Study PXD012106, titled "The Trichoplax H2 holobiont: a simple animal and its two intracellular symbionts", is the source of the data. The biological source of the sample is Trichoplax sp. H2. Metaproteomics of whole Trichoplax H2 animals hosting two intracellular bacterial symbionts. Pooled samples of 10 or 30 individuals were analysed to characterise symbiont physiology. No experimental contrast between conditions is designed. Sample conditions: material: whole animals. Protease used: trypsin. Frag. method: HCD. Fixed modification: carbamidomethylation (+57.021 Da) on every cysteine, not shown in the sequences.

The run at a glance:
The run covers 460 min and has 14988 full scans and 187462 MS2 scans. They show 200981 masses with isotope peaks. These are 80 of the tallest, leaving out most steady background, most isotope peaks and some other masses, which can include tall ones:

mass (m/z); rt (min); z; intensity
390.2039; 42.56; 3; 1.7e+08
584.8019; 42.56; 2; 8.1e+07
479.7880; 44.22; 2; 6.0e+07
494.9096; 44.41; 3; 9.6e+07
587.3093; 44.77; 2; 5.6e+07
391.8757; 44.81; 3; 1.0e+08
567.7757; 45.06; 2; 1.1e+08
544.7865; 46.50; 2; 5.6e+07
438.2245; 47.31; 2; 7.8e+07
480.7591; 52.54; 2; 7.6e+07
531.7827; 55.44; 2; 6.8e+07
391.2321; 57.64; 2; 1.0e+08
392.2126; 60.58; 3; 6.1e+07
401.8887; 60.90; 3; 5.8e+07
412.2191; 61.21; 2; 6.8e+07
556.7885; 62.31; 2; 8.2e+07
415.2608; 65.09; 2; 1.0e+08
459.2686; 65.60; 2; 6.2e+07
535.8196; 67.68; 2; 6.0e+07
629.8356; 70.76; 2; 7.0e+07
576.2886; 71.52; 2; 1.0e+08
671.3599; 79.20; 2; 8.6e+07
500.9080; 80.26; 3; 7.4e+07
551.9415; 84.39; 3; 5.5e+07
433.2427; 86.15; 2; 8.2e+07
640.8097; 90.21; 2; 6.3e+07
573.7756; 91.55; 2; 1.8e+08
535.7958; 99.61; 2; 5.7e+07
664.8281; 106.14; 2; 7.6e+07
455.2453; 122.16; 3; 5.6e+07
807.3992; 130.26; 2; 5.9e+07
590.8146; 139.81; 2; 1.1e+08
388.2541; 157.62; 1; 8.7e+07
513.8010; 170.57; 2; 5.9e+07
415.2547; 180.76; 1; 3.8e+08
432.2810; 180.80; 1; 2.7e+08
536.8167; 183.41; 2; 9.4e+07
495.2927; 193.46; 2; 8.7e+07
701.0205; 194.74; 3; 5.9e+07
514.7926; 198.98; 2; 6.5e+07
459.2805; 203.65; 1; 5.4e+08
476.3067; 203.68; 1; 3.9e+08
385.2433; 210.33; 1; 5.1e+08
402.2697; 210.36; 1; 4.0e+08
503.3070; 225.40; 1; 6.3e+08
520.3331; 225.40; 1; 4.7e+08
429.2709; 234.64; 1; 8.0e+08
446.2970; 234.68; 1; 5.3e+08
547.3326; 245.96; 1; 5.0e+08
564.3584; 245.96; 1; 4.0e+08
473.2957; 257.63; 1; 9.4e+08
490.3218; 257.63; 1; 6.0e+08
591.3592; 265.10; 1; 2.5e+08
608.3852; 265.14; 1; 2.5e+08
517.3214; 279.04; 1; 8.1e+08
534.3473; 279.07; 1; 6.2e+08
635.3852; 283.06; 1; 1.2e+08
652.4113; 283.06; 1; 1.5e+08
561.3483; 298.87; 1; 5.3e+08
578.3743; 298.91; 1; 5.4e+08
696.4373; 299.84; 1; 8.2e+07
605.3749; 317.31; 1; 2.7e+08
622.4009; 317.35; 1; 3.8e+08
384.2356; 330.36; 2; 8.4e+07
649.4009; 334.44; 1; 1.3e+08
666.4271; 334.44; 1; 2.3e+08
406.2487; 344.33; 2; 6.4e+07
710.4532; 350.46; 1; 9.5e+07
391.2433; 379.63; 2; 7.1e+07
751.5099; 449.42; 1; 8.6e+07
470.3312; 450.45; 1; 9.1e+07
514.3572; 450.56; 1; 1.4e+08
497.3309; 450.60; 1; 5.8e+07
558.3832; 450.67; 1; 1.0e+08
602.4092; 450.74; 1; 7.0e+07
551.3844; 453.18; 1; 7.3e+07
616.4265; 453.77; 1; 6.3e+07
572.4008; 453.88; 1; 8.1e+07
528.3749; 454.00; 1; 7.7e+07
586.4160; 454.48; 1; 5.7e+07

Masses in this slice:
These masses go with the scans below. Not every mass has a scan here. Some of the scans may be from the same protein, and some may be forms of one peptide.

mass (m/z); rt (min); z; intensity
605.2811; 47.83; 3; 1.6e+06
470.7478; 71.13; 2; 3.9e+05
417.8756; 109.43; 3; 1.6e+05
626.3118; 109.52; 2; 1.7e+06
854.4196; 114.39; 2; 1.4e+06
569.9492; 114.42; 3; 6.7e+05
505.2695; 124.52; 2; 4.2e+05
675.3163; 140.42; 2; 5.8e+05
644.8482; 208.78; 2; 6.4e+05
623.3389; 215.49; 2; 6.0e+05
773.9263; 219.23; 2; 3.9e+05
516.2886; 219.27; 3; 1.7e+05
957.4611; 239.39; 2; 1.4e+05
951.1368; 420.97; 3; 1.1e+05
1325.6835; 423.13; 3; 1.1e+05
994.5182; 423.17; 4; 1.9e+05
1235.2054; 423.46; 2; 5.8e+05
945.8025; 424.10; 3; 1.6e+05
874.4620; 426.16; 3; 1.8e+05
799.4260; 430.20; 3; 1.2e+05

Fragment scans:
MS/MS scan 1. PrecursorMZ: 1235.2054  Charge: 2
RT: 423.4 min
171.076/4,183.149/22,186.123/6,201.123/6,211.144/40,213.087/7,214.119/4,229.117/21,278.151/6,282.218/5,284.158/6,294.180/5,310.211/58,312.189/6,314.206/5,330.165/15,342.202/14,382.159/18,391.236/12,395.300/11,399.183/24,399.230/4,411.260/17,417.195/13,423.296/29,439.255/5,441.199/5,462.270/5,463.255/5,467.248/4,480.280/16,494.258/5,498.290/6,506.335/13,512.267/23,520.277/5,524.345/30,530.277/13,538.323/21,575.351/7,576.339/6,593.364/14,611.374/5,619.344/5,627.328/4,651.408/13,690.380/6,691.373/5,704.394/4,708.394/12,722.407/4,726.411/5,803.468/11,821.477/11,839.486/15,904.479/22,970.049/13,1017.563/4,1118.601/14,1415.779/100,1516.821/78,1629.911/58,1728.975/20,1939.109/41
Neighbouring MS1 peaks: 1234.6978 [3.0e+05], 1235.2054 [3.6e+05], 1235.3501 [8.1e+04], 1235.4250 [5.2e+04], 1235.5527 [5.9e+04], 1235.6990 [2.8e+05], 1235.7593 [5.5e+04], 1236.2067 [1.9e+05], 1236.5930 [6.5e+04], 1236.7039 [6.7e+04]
Identified fragments: nothing assigned
Proposed peptide: none found

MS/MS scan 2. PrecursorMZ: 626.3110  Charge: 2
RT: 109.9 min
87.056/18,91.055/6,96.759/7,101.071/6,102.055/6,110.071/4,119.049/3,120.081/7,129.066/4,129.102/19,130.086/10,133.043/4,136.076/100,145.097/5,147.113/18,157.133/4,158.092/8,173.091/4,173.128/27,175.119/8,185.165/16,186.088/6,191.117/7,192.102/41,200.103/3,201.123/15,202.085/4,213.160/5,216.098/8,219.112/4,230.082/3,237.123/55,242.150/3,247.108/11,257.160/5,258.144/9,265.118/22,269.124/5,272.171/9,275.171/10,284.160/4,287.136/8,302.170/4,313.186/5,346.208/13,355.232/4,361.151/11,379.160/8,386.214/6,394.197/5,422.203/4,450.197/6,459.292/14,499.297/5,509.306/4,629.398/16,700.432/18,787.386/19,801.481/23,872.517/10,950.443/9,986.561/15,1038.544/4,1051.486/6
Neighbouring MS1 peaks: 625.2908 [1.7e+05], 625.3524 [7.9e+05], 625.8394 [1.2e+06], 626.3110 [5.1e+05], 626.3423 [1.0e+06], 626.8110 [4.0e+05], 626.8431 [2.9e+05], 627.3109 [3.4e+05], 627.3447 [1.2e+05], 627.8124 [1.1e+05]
Identified fragments: y1 +R at 175.12, y2 +P at 272.17, y3 +N at 386.21, y4 +I at 499.30, y6 +CQ at 787.39, y6(2+) at 394.20, y7 +Y at 950.44, b2 +SL at 201.12, b3 +T at 302.17, y1-17 at 158.09, b3-18 at 284.16, a2 at 173.13, Imm-N at 87.06, Imm-Q at 101.07, Imm-C(cam) at 133.04, Imm-Y at 136.08
Proposed peptide: SLTYCQINPR
Confidence: 0.99
Likely co-fragmented peptide: YTNATAGILAQK (2+, m/z 625.84): y1 at 147.11, b2 at 265.12, y2 at 275.17, y3 at 346.21, b3 at 379.16, b4 at 450.20, y4 at 459.29, y6 at 629.40, y7 at 700.43, y8 at 801.48, y9 at 872.52, y10 at 986.56

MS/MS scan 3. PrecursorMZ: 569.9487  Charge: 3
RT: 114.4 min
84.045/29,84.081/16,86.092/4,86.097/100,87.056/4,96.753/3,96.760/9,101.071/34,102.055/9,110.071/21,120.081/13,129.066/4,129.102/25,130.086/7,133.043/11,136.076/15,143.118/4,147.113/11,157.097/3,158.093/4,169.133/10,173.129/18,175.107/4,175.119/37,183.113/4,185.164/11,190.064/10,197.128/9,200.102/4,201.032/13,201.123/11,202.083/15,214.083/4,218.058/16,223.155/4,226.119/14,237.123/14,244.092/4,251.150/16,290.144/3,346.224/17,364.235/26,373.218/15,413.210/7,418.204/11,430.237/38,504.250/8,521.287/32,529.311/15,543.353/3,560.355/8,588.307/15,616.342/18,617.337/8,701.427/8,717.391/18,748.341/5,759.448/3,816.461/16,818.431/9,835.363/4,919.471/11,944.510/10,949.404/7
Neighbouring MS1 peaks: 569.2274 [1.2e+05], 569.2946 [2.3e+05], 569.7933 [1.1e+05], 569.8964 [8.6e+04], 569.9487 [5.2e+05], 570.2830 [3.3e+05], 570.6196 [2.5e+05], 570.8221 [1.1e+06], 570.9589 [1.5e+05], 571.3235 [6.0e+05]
Identified fragments: y1 +R at 175.12, y3 +PT at 373.22, y4 +G at 430.24, y5 +V at 529.31, y6 +S at 616.34, y7 +T at 717.39, y8 +T at 818.43, y9 +T at 919.47, b2 +GC at 218.06, y1-17 at 158.09, y4-17 at 413.21, a2 at 190.06, Imm-L/I at 86.10, Imm-N at 87.06, Imm-C(cam) at 133.04
Proposed peptide: GCSNSAIVTTTSVGPTR
Confidence: 0.99

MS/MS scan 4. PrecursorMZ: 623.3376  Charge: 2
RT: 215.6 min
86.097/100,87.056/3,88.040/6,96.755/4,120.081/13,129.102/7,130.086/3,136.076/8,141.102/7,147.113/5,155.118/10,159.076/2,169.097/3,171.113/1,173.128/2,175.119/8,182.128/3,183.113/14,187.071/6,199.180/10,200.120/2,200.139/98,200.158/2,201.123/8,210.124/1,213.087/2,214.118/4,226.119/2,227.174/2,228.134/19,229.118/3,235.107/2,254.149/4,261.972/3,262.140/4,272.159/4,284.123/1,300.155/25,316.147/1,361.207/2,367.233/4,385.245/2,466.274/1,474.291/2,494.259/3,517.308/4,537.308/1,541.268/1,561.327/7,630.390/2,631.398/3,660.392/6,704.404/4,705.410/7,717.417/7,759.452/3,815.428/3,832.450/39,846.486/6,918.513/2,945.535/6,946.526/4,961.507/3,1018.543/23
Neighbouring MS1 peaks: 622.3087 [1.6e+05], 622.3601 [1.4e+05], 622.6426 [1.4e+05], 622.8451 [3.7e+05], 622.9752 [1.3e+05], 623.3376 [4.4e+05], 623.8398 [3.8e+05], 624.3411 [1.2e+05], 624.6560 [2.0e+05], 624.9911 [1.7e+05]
Identified fragments: y1 +K at 147.11, y2 +D at 262.14, y3 +V at 361.21, y4 +L at 474.29, y5 +S at 561.33, y6 +V at 660.39, y7 +V at 759.45, y8 +S at 846.49, y9 +D at 961.51, y10 +G at 1018.54, b2 +NI at 228.13, y1-18 at 129.10, y1-17 at 130.09, b2-18 at 210.12, a1 at 87.06, a2 at 200.14, int. IG at 171.11, int. SL-28 at 173.13, int. SL-18 at 183.11, int. SL at 201.12, Imm-L/I at 86.10, Imm-D at 88.04
Proposed peptide: NIGDSVVSLVDK
Confidence: 0.99

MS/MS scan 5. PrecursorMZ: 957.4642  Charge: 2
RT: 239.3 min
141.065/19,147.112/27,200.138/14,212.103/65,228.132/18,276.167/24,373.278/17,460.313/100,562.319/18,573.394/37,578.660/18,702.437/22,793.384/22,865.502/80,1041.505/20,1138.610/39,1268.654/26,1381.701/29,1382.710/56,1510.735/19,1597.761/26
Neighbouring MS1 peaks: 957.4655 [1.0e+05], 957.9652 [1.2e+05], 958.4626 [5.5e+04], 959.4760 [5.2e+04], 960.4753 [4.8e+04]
Identified fragments: y1 +K at 147.11, y3 +LL at 373.28, y4 +S at 460.31, y5 +I at 573.39, y6 +E at 702.44, y7 +Y at 865.50, y9 +CI at 1138.61, y11 +NE at 1381.70, y12 +E at 1510.74, y13 +S at 1597.76, b2-18 at 141.07, b3-18 at 212.10
Proposed peptide: GTASSENECIYEISLLK
Confidence: 0.99

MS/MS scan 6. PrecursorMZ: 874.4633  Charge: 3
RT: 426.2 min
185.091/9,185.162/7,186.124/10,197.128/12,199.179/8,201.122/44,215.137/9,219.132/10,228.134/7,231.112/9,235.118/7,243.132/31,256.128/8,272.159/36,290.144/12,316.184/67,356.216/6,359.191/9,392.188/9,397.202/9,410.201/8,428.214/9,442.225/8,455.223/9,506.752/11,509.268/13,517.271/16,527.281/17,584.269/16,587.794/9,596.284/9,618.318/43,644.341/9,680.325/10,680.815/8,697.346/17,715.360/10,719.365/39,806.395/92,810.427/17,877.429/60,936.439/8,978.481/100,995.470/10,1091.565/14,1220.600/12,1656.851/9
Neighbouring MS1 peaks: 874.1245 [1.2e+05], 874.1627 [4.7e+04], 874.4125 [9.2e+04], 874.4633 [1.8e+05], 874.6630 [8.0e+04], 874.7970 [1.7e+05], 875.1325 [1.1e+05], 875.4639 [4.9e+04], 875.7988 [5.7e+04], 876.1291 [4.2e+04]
Identified fragments: y2 +DR at 290.14, y4 +NL at 517.27, y5 +T at 618.32, y6 +T at 719.37, y7 +S at 806.40, y8 +A at 877.43, y9 +T at 978.48, y10 +L at 1091.57, y11 +E at 1220.60, b2 +SL at 201.12, b3 +A at 272.16, b4 +S at 359.19, b5-18 at 428.21, b6-18 at 527.28, b8-18 at 715.36, int. TI-18 at 197.13, int. TI at 215.14, int. NL at 228.13, int. LE at 243.13, int. ILE at 356.22, int. IDNV at 442.23
Proposed peptide: SLASSVSTIDNVILELTASTTNLDR selected as M+1
Confidence: 0.99

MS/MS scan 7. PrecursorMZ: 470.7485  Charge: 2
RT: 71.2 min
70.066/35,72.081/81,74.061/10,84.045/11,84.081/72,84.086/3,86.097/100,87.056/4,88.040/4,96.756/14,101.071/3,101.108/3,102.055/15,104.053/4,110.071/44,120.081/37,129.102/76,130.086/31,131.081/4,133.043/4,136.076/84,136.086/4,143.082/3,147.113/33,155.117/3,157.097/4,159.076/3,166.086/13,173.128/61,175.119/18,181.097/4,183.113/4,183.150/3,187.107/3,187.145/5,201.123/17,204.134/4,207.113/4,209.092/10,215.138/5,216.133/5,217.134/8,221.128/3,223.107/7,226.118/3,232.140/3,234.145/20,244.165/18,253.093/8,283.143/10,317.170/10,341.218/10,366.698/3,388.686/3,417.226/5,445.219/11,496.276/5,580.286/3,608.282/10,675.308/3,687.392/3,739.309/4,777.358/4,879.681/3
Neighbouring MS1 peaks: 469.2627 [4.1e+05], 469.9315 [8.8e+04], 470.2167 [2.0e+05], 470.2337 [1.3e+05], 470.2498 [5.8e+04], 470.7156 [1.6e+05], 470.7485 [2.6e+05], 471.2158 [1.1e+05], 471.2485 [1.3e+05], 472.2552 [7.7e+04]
Identified fragments: y1 +K at 147.11, y2 +S at 234.15, y4 +YV at 496.28, y5(2+) +H at 317.17, b2 +(pyro)-QP at 209.09, b4 +VH at 445.22, b5 +Y at 608.28, y1-18 at 129.10, y1-17 at 130.09, y2-18 at 216.13, b7-17 at 777.36, b7-18(2+) at 388.69, a1 at 84.05, a2 at 181.10, a4 at 417.23, a5 at 580.29, int. VS at 187.11, Imm-P at 70.07, Imm-V at 72.08, Imm-K-17 at 84.08, Imm-Q at 101.07, Imm-K at 101.11, Imm-H at 110.07, Imm-Y at 136.08
Proposed peptide: (pyro)-QPVHYVSK
Confidence: 0.99

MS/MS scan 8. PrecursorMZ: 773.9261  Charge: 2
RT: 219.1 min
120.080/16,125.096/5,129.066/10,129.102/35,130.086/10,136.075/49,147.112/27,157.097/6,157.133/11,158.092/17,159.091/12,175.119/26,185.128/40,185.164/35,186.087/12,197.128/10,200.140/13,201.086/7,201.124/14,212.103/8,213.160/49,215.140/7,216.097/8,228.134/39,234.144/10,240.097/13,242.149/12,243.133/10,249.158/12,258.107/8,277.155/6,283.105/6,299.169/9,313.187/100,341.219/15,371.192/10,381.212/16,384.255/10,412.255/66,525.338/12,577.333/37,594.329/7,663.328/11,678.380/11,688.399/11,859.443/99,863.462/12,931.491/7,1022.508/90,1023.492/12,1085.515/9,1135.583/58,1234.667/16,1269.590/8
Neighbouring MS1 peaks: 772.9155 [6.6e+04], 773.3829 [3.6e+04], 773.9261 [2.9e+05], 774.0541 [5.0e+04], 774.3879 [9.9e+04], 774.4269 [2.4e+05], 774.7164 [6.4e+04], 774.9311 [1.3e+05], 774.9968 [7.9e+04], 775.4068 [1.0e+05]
Identified fragments: y1 +R at 175.12, y5 at 663.33, y7 +PV at 859.44, y8 +Y at 1022.51, y9 +I at 1135.58, y10 +V at 1234.67, b2 +AL at 185.13, b3 +Q at 313.19, b4 +V at 412.26, b5 +I at 525.34, b6 +Y at 688.40, y1-17 at 158.09, a2 at 157.13, int. VI-28 at 185.16, int. PV at 197.13, int. QV-28 at 200.14, int. VI at 213.16, int. QV at 228.13, int. LQ at 242.15, int. IY-28 at 249.16, int. IY at 277.16, int. LQV at 341.22, Imm-Y at 136.08
Proposed peptide: ALQVIYPVSCQLR
Confidence: 0.99

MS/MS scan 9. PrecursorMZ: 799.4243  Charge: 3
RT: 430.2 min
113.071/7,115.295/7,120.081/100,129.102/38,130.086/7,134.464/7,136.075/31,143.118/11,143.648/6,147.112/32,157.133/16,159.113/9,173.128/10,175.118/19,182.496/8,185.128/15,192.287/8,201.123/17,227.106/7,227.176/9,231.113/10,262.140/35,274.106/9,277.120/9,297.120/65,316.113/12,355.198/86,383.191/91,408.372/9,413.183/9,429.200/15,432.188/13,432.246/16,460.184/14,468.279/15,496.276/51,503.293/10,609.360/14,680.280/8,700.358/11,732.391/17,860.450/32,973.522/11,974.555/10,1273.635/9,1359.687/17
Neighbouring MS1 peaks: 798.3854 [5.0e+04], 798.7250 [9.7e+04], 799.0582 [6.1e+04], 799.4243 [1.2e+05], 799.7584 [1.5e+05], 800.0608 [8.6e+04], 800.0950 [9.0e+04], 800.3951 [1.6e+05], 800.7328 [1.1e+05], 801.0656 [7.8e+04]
Identified fragments: y1 +K at 147.11, y2 +D at 262.14, y4 +AV at 432.25, y7 +SNV at 732.39, y8 +Q at 860.45, y9 +L at 973.52, b4 at 383.19, b5 +I at 496.28, b6 +L at 609.36, y1-18 at 129.10, y1-17 at 130.09, a4 at 355.20, a5 at 468.28, int. AED at 316.11, int. LAED at 429.20
Proposed peptide: (pyro)-QSALILAEDISGEILQSNVAVDK
Confidence: 0.90

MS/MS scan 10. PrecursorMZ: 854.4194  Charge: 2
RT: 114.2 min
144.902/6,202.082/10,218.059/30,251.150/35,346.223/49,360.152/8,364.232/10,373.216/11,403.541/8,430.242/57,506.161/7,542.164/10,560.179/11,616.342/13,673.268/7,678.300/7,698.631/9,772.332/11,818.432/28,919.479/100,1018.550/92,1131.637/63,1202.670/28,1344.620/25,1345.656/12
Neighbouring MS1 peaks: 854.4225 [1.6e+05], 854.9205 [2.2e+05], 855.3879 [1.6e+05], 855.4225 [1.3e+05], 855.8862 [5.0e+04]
Same neutral mass as scan 3, at another charge and at about the same time. Recurring here: scan 3's b2, y3, y4, y6, y8 and y9.
Identified fragments: y3 +PTR at 373.22, y4 +G at 430.24, y6 +SV at 616.34, y8 +TT at 818.43, y9 +T at 919.48, y10 +V at 1018.55, y11 +I at 1131.64, y12 +A at 1202.67, b2 +GC at 218.06, b5 +SNS at 506.16, b6-17 at 560.18, b7-17 at 673.27, b8-17 at 772.33, int. SN at 202.08, int. SNSA at 360.15
Proposed peptide: GCSNSAIVTTTSVGPTR
Confidence: 0.99

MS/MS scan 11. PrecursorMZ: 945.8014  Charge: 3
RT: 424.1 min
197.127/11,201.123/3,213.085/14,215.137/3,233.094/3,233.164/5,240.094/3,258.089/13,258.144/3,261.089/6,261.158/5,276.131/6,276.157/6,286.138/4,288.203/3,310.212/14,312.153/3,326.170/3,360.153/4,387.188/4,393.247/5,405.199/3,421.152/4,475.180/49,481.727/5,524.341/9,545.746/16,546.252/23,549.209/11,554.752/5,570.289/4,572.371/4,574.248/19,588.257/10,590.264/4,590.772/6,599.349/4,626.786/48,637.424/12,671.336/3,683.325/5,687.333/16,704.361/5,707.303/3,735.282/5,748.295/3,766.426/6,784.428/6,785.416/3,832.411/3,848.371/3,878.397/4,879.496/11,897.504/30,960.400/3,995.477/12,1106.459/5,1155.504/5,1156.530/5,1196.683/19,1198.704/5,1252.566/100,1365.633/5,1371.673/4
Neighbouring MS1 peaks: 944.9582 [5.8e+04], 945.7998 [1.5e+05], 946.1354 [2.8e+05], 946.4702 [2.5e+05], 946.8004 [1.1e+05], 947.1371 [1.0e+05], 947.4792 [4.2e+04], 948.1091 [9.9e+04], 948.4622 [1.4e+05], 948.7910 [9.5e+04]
Identified fragments: y2 +EK at 276.16, y3 +E at 405.20, y5 +WL at 704.36, y6 +Q at 832.41, y7 +Y at 995.48, y8 +C at 1155.50, y9 +P at 1252.57, y9(2+) at 626.79, y10 +I at 1365.63, y10(2+) at 683.33, b2 +ME at 261.09, b5 +PVL at 570.29, b6 +T at 671.34, b7 +L at 784.43, b8 +L at 897.50, b12 at 1371.67, y2-18 at 258.14, y3-18 at 387.19, y5-17 at 687.33, b7-18 at 766.43, b8-18 at 879.50, a2 at 233.09, int. PV at 197.13, int. PD at 213.09, int. LT at 215.14, int. PC at 258.09, int. PVL at 310.21, int. EPV at 326.17, int. PDF at 360.15, int. PCY at 421.15, int. PDFD at 475.18, int. PVLTL at 524.34, int. PCYQ at 549.21, int. PDFDV at 574.25, int. PVLTLL at 637.42, int. PCYQWL at 848.37
Proposed peptide: MEPVLTLLPDFDVIPCYQWLEEK
Confidence: 0.99

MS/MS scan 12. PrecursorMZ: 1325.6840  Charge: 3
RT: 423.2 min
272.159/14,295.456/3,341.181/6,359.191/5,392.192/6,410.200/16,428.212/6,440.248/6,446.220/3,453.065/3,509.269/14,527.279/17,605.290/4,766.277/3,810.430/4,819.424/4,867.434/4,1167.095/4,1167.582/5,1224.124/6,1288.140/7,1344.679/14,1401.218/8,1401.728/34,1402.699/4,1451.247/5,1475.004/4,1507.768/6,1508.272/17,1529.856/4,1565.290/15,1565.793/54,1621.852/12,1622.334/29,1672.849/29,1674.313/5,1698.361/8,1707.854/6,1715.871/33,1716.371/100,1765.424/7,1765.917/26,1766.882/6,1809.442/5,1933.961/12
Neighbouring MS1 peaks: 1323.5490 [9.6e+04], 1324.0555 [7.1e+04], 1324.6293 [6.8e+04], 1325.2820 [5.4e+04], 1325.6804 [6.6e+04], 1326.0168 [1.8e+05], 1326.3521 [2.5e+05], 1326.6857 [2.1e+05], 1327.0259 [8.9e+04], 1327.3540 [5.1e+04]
Identified fragments: y7 at 819.42, y21(2+) at 1167.10, y23(2+) +EL at 1288.14, y24(2+) +L at 1344.68, y25(2+) +I at 1401.22, y27(2+) +NV at 1507.77, y28(2+) +D at 1565.29, y29(2+) +I at 1621.85, y31(2+) +ST at 1715.87, y32(2+) +V at 1765.42, b3 +SLA at 272.16, b4 +S at 359.19, b5 +S at 446.22, b31(2+) at 1622.33, b4-18 at 341.18, b5-18 at 428.21, b6-18 at 527.28, y27(2+) isotope at 1508.27, y28(2+) isotope at 1565.79, y31(2+) isotope at 1716.37, y32(2+) isotope at 1765.92
Proposed peptide: SLASSVSTIDNVILELTASTTNLDRNPTIESEVETVR
Confidence: 0.90

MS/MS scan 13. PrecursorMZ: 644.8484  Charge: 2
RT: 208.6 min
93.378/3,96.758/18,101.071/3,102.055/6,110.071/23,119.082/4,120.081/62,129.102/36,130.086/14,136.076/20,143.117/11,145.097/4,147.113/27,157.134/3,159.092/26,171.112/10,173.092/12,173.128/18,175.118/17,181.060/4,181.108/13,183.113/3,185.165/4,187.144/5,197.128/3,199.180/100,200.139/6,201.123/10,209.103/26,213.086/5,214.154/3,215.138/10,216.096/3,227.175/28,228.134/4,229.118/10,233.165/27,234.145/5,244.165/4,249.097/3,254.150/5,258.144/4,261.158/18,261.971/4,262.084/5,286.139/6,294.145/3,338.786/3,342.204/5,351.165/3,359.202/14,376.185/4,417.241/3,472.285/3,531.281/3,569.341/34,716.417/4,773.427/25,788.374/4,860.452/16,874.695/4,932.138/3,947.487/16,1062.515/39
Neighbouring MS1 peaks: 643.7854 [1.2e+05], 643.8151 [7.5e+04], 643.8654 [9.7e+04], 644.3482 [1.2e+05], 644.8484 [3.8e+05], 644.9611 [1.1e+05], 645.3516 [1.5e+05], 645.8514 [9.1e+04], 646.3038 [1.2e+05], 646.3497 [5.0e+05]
Identified fragments: y1 +R at 175.12, y3 +PS at 359.20, y4 +L at 472.29, y5 +P at 569.34, y6 +F at 716.42, y7 +G at 773.43, y8 +S at 860.45, y9 +S at 947.49, y10 +D at 1062.52, b2 +LI at 227.18, b3 +D at 342.20, a2 at 199.18, int. ID-28 at 201.12, int. ID at 229.12, Imm-F at 120.08
Proposed peptide: LIDSSGFPLPSR
Confidence: 0.99

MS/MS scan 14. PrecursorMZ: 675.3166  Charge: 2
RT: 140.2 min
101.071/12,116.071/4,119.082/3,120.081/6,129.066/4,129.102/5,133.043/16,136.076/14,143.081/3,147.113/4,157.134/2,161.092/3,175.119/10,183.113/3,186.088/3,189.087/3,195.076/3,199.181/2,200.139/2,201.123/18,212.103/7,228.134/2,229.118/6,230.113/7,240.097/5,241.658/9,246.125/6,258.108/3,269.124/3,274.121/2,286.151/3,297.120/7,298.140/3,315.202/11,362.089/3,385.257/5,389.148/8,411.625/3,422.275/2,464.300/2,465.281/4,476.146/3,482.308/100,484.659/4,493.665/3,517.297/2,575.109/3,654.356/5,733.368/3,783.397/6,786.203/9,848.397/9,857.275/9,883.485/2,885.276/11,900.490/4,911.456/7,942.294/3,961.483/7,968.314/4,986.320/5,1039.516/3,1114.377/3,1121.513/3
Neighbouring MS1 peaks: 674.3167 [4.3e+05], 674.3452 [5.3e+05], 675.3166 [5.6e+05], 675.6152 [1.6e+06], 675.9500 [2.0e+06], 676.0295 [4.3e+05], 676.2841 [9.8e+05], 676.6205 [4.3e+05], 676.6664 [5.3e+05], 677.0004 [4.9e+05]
Identified fragments: y1 +K at 147.11, y3 +PA at 315.20, y5 +TT at 517.30, y7 +TD at 733.37, y8 +D at 848.40, y9 +L at 961.48, y10 +C at 1121.51, b2 +DL at 229.12, b3 +C at 389.15, y1-18 at 129.10, y2-18 at 200.14, a2 at 201.12, Imm-C(cam) at 133.04
Proposed peptide: DLCLDTDTTPAK
Confidence: 0.99

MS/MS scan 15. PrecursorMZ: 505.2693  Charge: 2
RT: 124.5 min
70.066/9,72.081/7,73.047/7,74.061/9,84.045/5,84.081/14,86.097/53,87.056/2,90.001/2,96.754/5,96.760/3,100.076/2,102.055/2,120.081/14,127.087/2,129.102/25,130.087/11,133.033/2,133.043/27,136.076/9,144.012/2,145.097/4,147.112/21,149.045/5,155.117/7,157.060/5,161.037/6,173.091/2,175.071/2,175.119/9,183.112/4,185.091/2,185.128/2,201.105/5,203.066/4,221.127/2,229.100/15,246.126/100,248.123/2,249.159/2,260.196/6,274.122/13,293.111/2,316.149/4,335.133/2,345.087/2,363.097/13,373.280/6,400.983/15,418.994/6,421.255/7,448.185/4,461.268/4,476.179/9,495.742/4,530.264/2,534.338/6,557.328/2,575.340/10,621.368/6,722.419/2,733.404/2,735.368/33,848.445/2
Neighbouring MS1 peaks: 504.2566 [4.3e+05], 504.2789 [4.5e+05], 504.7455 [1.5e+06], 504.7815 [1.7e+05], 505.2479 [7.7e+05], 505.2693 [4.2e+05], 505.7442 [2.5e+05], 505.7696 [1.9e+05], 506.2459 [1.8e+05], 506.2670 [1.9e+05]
Identified fragments: y1 +R at 175.12, y3 +FV at 421.26, y4 +L at 534.34, y5 +S at 621.37, y6 +T at 722.42, a1 at 102.06, Imm-V at 72.08, Imm-T at 74.06, Imm-E-18 at 84.05, Imm-L/I at 86.10, Imm-F at 120.08
Proposed peptide: EGTTSLFVR
Confidence: 0.99

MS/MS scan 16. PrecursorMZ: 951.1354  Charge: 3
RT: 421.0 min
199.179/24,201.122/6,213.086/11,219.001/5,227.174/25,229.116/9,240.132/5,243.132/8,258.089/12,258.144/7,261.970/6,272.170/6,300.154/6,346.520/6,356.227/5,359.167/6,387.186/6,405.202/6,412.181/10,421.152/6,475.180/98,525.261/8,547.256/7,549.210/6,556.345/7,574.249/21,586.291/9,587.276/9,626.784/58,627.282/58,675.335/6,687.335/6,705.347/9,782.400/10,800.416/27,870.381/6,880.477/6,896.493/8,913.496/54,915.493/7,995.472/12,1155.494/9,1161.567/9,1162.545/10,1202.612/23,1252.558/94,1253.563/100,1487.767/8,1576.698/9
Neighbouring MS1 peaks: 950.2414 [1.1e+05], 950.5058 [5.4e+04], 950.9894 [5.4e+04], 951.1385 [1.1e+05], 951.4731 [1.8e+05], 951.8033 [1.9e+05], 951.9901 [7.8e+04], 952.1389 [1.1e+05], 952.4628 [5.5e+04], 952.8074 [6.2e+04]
Relative to scan 11, the neutral mass is about 16.00 Da heavier. Shared peaks include scan 11's y3, y7, y8, y9 and y9(2+). Moved by the same mass: that scan's b5 to 586.29, b6 to 687.34, b7 to 800.42, b8 to 913.50.
Identified fragments: y3 +EEK at 405.20, y7 at 995.47, y8 +C at 1155.49, y9 +P at 1252.56, y9(2+) at 626.78, b5 at 586.29, b6 +T at 687.34, b7 +L at 800.42, b8 +L at 913.50, y2-18 at 258.14, y3-18 at 387.19, b2-64 at 213.09, b7-18 at 782.40, int. PCY at 421.15, int. PDFD at 475.18, int. PCYQ at 549.21, int. PDFDV at 574.25, y9(2+) isotope at 627.28, y9 isotope at 1253.56
Proposed peptide: M(ox)EPVLTLLPDFDVIPCYQWLEEK
Confidence: 0.90

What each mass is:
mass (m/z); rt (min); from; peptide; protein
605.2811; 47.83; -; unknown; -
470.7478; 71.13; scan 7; (pyro)-QPVHYVSK; BIG2 domain-containing protein (B3RLC9)
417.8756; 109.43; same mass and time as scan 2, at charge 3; SLTYCQINPR; BIG2 domain-containing protein (B3RLC9)
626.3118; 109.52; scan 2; SLTYCQINPR; BIG2 domain-containing protein (B3RLC9)
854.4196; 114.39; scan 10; GCSNSAIVTTTSVGPTR; BIG2 domain-containing protein (B3RLC9)
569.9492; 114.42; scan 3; GCSNSAIVTTTSVGPTR; BIG2 domain-containing protein (B3RLC9)
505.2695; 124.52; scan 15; EGTTSLFVR; BIG2 domain-containing protein (B3RLC9)
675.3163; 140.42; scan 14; DLCLDTDTTPAK; BIG2 domain-containing protein (B3RLC9)
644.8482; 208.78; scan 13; LIDSSGFPLPSR; BIG2 domain-containing protein (B3RLC9)
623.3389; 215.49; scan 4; NIGDSVVSLVDK; BIG2 domain-containing protein (B3RLC9)
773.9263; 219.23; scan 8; ALQVIYPVSCQLR; BIG2 domain-containing protein (B3RLC9)
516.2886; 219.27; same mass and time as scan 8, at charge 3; ALQVIYPVSCQLR; BIG2 domain-containing protein (B3RLC9)
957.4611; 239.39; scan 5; GTASSENECIYEISLLK; BIG2 domain-containing protein (B3RLC9)
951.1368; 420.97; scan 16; M(ox)EPVLTLLPDFDVIPCYQWLEEK; BIG2 domain-containing protein (B3RLC9)
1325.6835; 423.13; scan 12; SLASSVSTIDNVILELTASTTNLDRNPTIESEVETVR; BIG2 domain-containing protein (B3RLC9)
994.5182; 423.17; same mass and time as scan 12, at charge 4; SLASSVSTIDNVILELTASTTNLDRNPTIESEVETVR; BIG2 domain-containing protein (B3RLC9)
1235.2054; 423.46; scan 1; unknown; -
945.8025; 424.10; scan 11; MEPVLTLLPDFDVIPCYQWLEEK; BIG2 domain-containing protein (B3RLC9)
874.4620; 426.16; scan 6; SLASSVSTIDNVILELTASTTNLDR selected as M+1; BIG2 domain-containing protein (B3RLC9)
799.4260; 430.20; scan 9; (pyro)-QSALILAEDISGEILQSNVAVDK; BIG2 domain-containing protein (B3RLC9)

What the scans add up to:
- Scans 2, 3, 4, 5, 6, 7, 8, 9, 10, 11, 12, 13, 14, 15 and 16: 13 peptides of BIG2 domain-containing protein (TRIADDRAFT_51962, B3RLC9, Trichoplax adhaerens). These scans cover residues 78-117, 305-316, 752-774, 937-957, 988-999, 1273-1285, 1559-1566, 1622-1631, 1636-1672 and 1719-1735 of its 1883 residues.